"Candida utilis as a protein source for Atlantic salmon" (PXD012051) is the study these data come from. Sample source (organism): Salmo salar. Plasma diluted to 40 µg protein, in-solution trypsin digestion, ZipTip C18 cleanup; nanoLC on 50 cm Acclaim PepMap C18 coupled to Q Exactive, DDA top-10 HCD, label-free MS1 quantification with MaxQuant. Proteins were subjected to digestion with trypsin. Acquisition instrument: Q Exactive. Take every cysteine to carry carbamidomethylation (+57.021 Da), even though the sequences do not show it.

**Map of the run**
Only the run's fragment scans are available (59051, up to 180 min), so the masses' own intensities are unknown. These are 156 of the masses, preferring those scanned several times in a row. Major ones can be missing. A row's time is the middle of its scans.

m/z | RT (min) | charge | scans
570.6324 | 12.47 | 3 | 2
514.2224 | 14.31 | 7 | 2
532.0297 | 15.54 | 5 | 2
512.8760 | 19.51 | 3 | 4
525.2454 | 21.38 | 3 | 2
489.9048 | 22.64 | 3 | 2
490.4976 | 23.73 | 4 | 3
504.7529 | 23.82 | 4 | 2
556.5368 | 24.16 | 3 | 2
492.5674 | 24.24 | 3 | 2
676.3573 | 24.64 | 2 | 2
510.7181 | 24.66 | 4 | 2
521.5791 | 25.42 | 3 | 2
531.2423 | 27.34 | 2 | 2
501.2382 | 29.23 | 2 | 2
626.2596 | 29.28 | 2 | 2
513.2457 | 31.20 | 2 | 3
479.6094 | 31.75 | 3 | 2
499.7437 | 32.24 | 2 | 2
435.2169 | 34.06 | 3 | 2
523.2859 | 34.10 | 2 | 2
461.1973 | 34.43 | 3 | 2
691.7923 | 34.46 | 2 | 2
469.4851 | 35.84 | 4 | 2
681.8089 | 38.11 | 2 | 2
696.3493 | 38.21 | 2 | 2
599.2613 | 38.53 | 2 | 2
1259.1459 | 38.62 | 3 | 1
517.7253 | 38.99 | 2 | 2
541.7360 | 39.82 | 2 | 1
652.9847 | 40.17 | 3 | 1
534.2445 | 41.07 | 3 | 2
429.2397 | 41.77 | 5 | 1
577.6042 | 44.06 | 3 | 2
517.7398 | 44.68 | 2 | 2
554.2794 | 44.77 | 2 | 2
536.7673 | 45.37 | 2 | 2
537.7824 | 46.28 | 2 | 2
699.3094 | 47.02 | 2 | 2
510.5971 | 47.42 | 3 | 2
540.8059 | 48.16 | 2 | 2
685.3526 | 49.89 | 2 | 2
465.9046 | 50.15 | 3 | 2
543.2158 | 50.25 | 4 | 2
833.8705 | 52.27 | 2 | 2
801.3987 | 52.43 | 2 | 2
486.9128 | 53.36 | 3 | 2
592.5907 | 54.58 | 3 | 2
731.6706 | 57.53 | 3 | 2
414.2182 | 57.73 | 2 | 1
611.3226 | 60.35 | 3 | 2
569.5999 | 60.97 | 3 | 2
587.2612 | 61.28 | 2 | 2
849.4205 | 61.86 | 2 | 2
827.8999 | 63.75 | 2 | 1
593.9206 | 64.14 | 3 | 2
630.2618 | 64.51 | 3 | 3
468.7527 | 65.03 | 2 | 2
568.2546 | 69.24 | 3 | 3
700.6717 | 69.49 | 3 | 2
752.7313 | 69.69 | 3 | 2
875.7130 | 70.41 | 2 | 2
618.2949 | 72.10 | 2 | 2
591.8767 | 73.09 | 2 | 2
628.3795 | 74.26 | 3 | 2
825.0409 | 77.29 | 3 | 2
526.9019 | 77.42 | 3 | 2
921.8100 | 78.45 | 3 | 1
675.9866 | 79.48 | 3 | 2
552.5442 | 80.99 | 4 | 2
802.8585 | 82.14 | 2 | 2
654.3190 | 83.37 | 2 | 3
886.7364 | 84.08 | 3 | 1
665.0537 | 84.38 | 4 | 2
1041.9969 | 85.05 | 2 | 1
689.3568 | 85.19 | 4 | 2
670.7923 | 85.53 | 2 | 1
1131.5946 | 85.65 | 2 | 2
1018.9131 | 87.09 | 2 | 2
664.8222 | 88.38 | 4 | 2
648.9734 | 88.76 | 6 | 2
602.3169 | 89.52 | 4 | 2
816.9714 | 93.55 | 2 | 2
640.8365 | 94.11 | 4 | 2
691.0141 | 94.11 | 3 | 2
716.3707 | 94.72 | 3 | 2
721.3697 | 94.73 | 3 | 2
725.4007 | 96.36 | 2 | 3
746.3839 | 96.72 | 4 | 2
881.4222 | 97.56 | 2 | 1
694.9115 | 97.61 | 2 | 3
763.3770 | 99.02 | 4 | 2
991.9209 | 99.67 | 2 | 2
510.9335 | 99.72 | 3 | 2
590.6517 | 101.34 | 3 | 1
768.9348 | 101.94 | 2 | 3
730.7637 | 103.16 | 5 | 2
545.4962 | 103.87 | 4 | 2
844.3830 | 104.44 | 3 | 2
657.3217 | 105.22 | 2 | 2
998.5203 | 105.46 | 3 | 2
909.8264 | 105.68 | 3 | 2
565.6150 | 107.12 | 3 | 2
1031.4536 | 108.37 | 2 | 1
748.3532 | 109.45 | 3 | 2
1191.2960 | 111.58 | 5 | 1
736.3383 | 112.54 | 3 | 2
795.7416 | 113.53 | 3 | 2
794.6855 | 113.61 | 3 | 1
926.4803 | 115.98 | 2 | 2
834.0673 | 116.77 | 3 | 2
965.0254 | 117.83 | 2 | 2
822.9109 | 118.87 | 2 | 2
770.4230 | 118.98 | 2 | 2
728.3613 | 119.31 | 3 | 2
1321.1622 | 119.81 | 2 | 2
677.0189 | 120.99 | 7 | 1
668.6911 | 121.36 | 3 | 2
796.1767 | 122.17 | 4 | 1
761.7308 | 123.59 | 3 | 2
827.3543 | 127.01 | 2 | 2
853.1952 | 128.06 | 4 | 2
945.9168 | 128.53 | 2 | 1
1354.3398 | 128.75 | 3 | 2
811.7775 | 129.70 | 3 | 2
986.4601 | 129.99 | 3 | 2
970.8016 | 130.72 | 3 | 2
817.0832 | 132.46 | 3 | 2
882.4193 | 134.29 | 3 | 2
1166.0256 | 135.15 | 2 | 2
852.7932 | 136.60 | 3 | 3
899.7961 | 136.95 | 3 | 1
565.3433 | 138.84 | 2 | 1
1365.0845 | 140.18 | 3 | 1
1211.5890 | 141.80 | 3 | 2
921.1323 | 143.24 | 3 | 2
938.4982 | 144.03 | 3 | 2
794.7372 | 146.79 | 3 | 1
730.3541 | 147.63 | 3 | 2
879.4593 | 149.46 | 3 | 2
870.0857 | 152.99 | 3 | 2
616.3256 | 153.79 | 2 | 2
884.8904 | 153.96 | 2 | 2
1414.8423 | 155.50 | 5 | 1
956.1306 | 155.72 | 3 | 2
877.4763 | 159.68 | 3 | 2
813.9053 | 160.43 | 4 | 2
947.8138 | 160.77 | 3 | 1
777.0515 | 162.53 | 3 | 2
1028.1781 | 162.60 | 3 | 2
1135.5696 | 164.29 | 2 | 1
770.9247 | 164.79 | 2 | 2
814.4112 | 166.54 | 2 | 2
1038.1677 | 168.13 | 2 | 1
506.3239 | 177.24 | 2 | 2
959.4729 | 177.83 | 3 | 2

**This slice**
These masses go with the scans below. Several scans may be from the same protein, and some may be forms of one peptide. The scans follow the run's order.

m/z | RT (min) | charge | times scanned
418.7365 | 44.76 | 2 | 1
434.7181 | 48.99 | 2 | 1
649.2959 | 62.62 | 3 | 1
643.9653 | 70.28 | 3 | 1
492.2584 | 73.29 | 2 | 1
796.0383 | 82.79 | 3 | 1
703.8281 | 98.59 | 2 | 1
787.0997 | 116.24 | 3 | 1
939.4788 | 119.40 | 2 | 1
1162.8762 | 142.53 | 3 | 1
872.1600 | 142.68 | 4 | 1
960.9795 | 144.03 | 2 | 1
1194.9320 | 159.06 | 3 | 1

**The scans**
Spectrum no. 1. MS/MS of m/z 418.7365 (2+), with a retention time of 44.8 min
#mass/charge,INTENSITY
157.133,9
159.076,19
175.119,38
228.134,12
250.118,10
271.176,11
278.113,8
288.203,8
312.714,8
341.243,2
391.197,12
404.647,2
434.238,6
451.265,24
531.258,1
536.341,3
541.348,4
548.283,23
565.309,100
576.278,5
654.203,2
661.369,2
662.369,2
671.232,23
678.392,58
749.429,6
Assigned peaks:
175.119 → y1
288.203 → y2
451.265 → y3
565.309 → y4
678.392 → y5
749.429 → y6
159.076 → b2
271.176 → y2-NH3
434.238 → y3-NH3
548.283 → y4-NH3
661.369 → y5-NH3
531.258 → b5-H2O
228.134 → internal-IN
250.118 → internal-NY-CO
278.113 → internal-NY
391.197 → internal-INY
Putative IDs:
- SAINYLR 99%
From: chitinase (LOC106565309, A0A1S3LA77)

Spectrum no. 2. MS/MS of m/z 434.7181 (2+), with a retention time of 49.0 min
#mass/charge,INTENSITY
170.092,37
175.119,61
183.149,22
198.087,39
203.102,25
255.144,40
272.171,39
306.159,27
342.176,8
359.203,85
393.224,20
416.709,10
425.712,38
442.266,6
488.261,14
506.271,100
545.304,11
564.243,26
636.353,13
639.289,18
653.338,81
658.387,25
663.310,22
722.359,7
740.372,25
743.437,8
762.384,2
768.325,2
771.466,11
Assigned peaks:
175.119 → y1
272.171 → y2
359.203 → y3
506.271 → y4
653.338 → y5
740.372 → y6
255.144 → y2-NH3
342.176 → y3-NH3
488.261 → y4-H2O
722.359 → y6-H2O
198.087 → b2-H2O
425.712 → parent-H2O++
Putative IDs:
- QSFFSPR 99%
From: Prothrombin (LOC106561958, A0A1S3KUC3)

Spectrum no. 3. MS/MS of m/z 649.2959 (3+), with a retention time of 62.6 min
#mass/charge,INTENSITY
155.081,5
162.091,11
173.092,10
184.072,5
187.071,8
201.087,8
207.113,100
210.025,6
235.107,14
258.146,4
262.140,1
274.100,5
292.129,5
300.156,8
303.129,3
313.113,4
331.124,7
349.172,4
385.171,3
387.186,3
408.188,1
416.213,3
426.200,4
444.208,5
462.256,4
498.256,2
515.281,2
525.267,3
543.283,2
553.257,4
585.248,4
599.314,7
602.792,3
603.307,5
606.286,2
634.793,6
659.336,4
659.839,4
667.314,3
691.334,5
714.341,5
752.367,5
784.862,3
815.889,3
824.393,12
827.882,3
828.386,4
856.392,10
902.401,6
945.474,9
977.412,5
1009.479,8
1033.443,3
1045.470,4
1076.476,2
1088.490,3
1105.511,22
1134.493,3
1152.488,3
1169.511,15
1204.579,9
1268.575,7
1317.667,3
Assigned peaks:
667.314 → y5
1009.479 → y8
1169.511 → y9
1268.575 → y10
634.793 → y10++
691.334 → y11++
827.882 → y14++
856.392 → y15++
235.107 → b2
292.129 → b3
258.146 → y2-H2O
945.474 → y8-CH4SO
1105.511 → y9-CH4SO
1152.488 → y9-NH3
1204.579 → y10-CH4SO
602.792 → y10-CH4SO++
1317.667 → y11-CH4SO
659.336 → y11-CH4SO++
824.393 → y15-CH4SO++
207.113 → a2
187.071 → internal-GE
300.156 → internal-GEL
331.124 → internal-GSGE
387.186 → internal-SGEL
659.839 → y11-CH4SO++ isotope
828.386 → y14++ isotope
Putative IDs:
- SFGSGELVCGERPM(+15.99)FEK 90%
From: Prothrombin (LOC106561958, A0A1S3KUC3)

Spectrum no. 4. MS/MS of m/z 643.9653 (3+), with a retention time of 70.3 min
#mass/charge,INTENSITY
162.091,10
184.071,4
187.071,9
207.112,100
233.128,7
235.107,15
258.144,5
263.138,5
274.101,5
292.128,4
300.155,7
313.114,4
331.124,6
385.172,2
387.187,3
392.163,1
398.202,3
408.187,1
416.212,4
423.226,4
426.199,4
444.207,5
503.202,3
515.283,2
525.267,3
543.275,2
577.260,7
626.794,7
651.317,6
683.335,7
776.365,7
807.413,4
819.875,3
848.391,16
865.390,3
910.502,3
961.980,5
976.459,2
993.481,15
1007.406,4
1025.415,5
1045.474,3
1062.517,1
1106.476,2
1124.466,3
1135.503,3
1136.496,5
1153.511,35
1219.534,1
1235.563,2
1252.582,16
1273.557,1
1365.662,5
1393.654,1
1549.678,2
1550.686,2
Compared with scan 3, this peptide measures about 15.99 Da lighter. The peaks in common include that scan's b2 and b3. Moved by the same mass, divided by the ion's charge: scan 3's y5 to 651.317, y8 to 993.481, y9 to 1153.511, y10 to 1252.582, y10++ to 626.794.
Assigned peaks:
423.226 → y3
651.317 → y5
807.413 → y6
993.481 → y8
1153.511 → y9
577.260 → y9++
1252.582 → y10
626.794 → y10++
1365.662 → y11
683.335 → y11++
776.365 → y13++
819.875 → y14++
848.391 → y15++
235.107 → b2
292.128 → b3
258.144 → y2-H2O
976.459 → y8-NH3
1135.503 → y9-H2O
1136.496 → y9-NH3
1235.563 → y10-NH3
207.112 → a2
187.071 → internal-GE
274.101 → internal-SGE
300.155 → internal-GEL
331.124 → internal-GSGE
387.187 → internal-SGEL
503.202 → internal-CGER
Putative IDs:
- SFGSGELVCGERPMFEK 99%
From: Prothrombin (LOC106561958, A0A1S3KUC3)

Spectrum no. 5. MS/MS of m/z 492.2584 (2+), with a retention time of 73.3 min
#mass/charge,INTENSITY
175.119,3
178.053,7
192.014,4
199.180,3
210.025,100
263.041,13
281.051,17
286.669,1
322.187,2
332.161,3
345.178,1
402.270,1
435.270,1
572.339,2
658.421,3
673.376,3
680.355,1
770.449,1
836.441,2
Assigned peaks:
175.119 → y1
322.187 → y2
435.270 → y3
286.669 → y4++
673.376 → y5
836.441 → y6
Putative IDs:
- FYTHLFR 90%
From: Prothrombin (LOC106561958, A0A1S3KUC3)

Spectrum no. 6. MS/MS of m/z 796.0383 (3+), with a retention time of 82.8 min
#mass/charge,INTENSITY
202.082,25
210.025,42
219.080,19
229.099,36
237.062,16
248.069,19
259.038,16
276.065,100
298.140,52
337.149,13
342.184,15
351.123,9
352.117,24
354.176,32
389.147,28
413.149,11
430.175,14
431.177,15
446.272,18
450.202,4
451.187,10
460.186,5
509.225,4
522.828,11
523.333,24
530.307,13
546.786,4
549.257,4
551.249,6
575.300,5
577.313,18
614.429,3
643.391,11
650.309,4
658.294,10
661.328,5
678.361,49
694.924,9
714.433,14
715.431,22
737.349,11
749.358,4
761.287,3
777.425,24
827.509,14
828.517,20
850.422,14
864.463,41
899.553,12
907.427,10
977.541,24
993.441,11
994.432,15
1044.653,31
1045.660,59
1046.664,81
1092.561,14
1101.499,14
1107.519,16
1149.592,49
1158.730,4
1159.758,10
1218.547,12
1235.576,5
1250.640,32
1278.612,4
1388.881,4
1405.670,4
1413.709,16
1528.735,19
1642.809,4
Assigned peaks:
446.272 → y4
577.313 → y5
678.361 → y6
777.425 → y7
864.463 → y8
977.541 → y9
1092.561 → y10
546.786 → y10++
1149.592 → y11
575.300 → y11++
1250.640 → y12
1413.709 → y13
1528.735 → y14
276.065 → b2
389.147 → b3
460.186 → b4
661.328 → y6-NH3
248.069 → a2
Putative IDs:
- DCLANNGLDYTGDLSVTMNGKK 99%
From: Prothrombin (LOC106561958, A0A1S3KUC3)

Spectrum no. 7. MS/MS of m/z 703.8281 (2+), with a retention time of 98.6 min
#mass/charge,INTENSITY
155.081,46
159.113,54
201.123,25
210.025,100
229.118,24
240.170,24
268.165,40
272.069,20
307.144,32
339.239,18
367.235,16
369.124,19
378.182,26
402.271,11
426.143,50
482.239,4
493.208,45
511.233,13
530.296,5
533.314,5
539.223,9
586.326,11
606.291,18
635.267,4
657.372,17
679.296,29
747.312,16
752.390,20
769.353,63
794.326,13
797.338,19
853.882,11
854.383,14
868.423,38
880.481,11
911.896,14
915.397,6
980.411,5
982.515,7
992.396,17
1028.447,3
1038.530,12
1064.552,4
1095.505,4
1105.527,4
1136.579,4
Assigned peaks:
307.144 → y2
378.182 → y3
493.208 → y4
606.291 → y5
769.353 → y6
868.423 → y7
1038.530 → y9
272.069 → b2
369.124 → b3
426.143 → b4
539.223 → b5
511.233 → a5
268.165 → internal-PGL
367.235 → internal-PGLV
530.296 → internal-PGLVY
Putative IDs:
- CQ(-17.03)PGLVYIDACK 75%
From: chitinase (LOC106565309, A0A1S3LA77), if the peptide is right

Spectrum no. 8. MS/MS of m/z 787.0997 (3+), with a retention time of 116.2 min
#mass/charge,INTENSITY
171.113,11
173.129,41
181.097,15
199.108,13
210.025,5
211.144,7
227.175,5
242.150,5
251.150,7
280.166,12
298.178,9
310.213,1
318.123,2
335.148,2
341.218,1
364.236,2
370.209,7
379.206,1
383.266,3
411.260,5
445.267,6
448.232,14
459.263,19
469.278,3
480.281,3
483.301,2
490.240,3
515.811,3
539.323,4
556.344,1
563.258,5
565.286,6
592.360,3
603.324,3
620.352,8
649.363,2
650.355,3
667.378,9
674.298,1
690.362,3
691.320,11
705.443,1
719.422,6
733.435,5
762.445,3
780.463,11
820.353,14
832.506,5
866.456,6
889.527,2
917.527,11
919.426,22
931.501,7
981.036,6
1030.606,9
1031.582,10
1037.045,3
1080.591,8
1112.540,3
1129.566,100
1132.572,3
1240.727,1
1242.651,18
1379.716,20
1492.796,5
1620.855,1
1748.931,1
Assigned peaks:
335.148 → y2
448.232 → y3
563.258 → y4
691.320 → y5
820.353 → y6
919.426 → y7
1129.566 → y9
565.286 → y9++
1242.651 → y10
1379.716 → y11
690.362 → y11++
1492.796 → y12
1620.855 → y13
1748.931 → y14
931.501 → y15++
981.036 → y16++
298.178 → b3
318.123 → y2-NH3
674.298 → y5-NH3
1112.540 → y9-NH3
866.456 → y14-NH3++
280.166 → b3-H2O
480.281 → b5-H2O
173.129 → a2
171.113 → internal-PT-CO
181.097 → internal-PT-H2O
199.108 → internal-PT
211.144 → internal-LP
242.150 → internal-LQ
251.150 → internal-IH
310.213 → internal-PIV
341.218 → internal-VLQ
364.236 → internal-IHL
370.209 → internal-LQQ
379.206 → internal-QIH
411.260 → internal-LPTV
469.278 → internal-VLQQ
667.378 → internal-PTVLQQ
Putative IDs:
- SLPTVLQQIHLPIVEQDICR 99%
From: Prothrombin (LOC106561958, A0A1S3KUC3)

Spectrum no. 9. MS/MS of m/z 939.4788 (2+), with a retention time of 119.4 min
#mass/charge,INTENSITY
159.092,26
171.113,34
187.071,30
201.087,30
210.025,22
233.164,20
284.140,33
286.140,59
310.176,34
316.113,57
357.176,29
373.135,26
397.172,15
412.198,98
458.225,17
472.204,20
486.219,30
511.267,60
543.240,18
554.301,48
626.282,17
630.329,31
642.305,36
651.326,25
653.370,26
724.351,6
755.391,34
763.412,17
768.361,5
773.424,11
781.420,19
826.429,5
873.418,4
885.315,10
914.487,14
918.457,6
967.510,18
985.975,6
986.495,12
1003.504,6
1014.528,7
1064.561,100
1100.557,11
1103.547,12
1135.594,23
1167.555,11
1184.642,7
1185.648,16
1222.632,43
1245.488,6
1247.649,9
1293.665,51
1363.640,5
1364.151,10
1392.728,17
Assigned peaks:
310.176 → y2
554.301 → y4
653.370 → y5
781.420 → y6
967.510 → y7
1064.561 → y8
1135.594 → y9
1222.632 → y10
1293.665 → y11
1392.728 → y12
171.113 → b2
286.140 → b3
357.176 → b4
486.219 → b5
458.225 → a5
187.071 → internal-DA
201.087 → internal-AE
284.140 → internal-PW
316.113 → internal-DAE
412.198 → internal-PWQ
511.267 → internal-PWQV
642.305 → internal-PWQVM
755.391 → internal-PWQVML
159.092 → imm(W)
Putative IDs:
- GIDAEVASAPWQVMLYK 99%
From: Prothrombin (LOC106561958, A0A1S3KUC3)

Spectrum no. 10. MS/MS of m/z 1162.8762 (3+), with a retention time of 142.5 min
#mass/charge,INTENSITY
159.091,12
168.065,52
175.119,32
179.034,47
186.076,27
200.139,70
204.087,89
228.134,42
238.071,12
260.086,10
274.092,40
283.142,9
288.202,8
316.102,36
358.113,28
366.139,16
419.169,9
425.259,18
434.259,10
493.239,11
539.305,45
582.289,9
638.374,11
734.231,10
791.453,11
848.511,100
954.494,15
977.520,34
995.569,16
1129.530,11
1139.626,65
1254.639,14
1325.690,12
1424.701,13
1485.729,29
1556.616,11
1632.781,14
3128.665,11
Assigned peaks:
175.119 → y1
288.202 → y2
425.259 → y3
539.305 → y4
638.374 → y5
848.511 → y7
995.569 → y8
1139.626 → y10
1254.639 → y11
1325.690 → y12
1485.729 → y13
1632.781 → y14
228.134 → b2
582.289 → b7-NH3
200.139 → a2
260.086 → internal-DGS
159.091 → imm(W)
Putative IDs:
- NLGGASVWTLDMDDFTGAFCADGSFPLVNHLR selected as M+3 90%
From: chitinase (LOC106565309, A0A1S3LA77)

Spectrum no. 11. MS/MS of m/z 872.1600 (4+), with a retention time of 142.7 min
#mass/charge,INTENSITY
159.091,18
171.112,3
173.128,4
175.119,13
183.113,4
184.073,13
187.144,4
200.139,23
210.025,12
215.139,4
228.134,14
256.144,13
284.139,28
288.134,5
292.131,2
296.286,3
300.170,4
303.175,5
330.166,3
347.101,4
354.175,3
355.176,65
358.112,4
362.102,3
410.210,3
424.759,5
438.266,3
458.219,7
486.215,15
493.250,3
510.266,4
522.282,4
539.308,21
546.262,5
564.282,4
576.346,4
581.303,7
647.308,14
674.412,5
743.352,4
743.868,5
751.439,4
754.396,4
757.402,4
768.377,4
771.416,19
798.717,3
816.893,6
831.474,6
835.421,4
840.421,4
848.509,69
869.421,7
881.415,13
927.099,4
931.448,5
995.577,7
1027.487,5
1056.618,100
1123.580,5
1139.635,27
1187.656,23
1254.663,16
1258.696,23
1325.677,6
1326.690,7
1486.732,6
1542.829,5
Assigned peaks:
175.119 → y1
539.308 → y4
848.509 → y7
424.759 → y7++
995.577 → y8
1139.635 → y10
1254.663 → y11
1325.677 → y12
743.352 → y13++
816.893 → y14++
931.448 → y17++
228.134 → b2
522.282 → y4-NH3
831.474 → y7-NH3
581.303 → b7-H2O
768.377 → b8-NH3
869.421 → b9-NH3
200.139 → a2
292.131 → internal-GSF
330.166 → internal-TLD
347.101 → internal-CAD
362.102 → internal-DMD
159.091 → imm(W)
1326.690 → y12 isotope
Putative IDs:
- NLGGASVWTLDMDDFTGAFCADGSFPLVNHLR selected as M+2 90%
From: chitinase (LOC106565309, A0A1S3LA77)

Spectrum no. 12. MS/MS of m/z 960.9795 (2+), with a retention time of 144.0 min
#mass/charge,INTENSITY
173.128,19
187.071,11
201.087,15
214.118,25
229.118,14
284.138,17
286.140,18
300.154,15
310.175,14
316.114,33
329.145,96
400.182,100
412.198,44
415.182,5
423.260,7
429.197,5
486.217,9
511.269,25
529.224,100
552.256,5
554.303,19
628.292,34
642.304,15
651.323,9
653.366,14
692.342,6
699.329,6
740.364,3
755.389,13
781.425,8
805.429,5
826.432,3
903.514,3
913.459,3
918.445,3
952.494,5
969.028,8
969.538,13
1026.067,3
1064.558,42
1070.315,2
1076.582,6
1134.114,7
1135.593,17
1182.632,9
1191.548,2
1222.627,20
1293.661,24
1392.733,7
Against scan 9, this peptide measures about 43.00 Da heavier. Recurring here: that scan's y4, y5, y6, y8, y9, y10, y11 and y12. Moved by the same mass: that scan's b2 to 214.118, b3 to 329.145, b4 to 400.182, b5 to 529.224.
Assigned peaks:
310.175 → y2
423.260 → y3
554.303 → y4
653.366 → y5
781.425 → y6
1064.558 → y8
1135.593 → y9
1222.627 → y10
1293.661 → y11
1392.733 → y12
214.118 → b2
329.145 → b3
400.182 → b4
529.224 → b5
628.292 → b6
699.329 → b7
187.071 → internal-DA
201.087 → internal-AE
229.118 → internal-ID
284.138 → internal-PW
300.154 → internal-IDA
316.114 → internal-DAE
412.198 → internal-PWQ
415.182 → internal-DAEV
429.197 → internal-IDAE
511.269 → internal-PWQV
642.304 → internal-PWQVM
755.389 → internal-PWQVML
Putative IDs:
- (+43.01)-GIDAEVASAPWQVMLYK 90%
From: Prothrombin (LOC106561958, A0A1S3KUC3)

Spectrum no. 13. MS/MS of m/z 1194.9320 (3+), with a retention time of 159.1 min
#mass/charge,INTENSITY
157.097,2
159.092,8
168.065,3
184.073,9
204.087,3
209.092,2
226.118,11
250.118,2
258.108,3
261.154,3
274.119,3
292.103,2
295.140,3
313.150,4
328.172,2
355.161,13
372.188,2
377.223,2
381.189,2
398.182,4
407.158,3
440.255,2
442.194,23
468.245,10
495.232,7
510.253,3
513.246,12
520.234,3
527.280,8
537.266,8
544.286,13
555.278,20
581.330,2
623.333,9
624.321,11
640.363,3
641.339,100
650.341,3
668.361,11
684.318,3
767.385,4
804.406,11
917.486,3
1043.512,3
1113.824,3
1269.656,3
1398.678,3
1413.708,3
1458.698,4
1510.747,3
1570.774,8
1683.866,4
Assigned peaks:
261.154 → y2
544.286 → y4
641.339 → y5
804.406 → y6
917.486 → y7
1398.678 → y11
1570.774 → y13
1683.866 → y14
313.150 → b3
442.194 → b4
555.278 → b5
668.361 → b6
1269.656 → b12
624.321 → y5-NH3
295.140 → b3-H2O
537.266 → b5-H2O
650.341 → b6-H2O
157.097 → a2
527.280 → a5
640.363 → a6
226.118 → internal-PQ
258.108 → internal-QE
274.119 → internal-LC
355.161 → internal-PQE
381.189 → internal-PPW
398.182 → internal-PWN
468.245 → internal-PQEL
495.232 → internal-PPWN
581.330 → internal-PQELL
159.092 → imm(W)
Putative IDs:
- SPQELLCGASLISDEWILTAAHCILYPPWNK 90%
From: Prothrombin (LOC106561958, A0A1S3KUC3)

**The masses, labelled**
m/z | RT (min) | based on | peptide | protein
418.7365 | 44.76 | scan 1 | SAINYLR | chitinase (A0A1S3LA77)
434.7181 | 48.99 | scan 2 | QSFFSPR | Prothrombin (A0A1S3KUC3)
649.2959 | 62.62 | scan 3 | SFGSGELVCGERPM(+15.99)FEK | Prothrombin (A0A1S3KUC3)
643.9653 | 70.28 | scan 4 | SFGSGELVCGERPMFEK | Prothrombin (A0A1S3KUC3)
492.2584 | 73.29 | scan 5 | FYTHLFR | Prothrombin (A0A1S3KUC3)
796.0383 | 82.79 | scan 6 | DCLANNGLDYTGDLSVTMNGKK | Prothrombin (A0A1S3KUC3)
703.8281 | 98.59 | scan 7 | CQ(-17.03)PGLVYIDACK (uncertain) | chitinase (A0A1S3LA77), if the peptide is right
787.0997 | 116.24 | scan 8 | SLPTVLQQIHLPIVEQDICR | Prothrombin (A0A1S3KUC3)
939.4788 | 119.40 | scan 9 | GIDAEVASAPWQVMLYK | Prothrombin (A0A1S3KUC3)
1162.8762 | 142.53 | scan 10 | NLGGASVWTLDMDDFTGAFCADGSFPLVNHLR selected as M+3 | chitinase (A0A1S3LA77)
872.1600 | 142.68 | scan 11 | NLGGASVWTLDMDDFTGAFCADGSFPLVNHLR selected as M+2 | chitinase (A0A1S3LA77)
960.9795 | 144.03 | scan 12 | (+43.01)-GIDAEVASAPWQVMLYK | Prothrombin (A0A1S3KUC3)
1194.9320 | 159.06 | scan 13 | SPQELLCGASLISDEWILTAAHCILYPPWNK | Prothrombin (A0A1S3KUC3)

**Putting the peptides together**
- Scans 1, 10 and 11: 2 peptides of chitinase (LOC106565309, A0A1S3LA77). These scans cover residues 123-129 and 352-383 of its 455 residues. Scan 7 may belong here too.
- Scans 2, 3, 4, 5, 6, 8, 9, 12 and 13: 7 peptides of Prothrombin (LOC106561958, A0A1S3KUC3). These scans cover residues 214-235, 318-341, 364-380, 382-412, 514-533 and 598-604 of its 622 residues.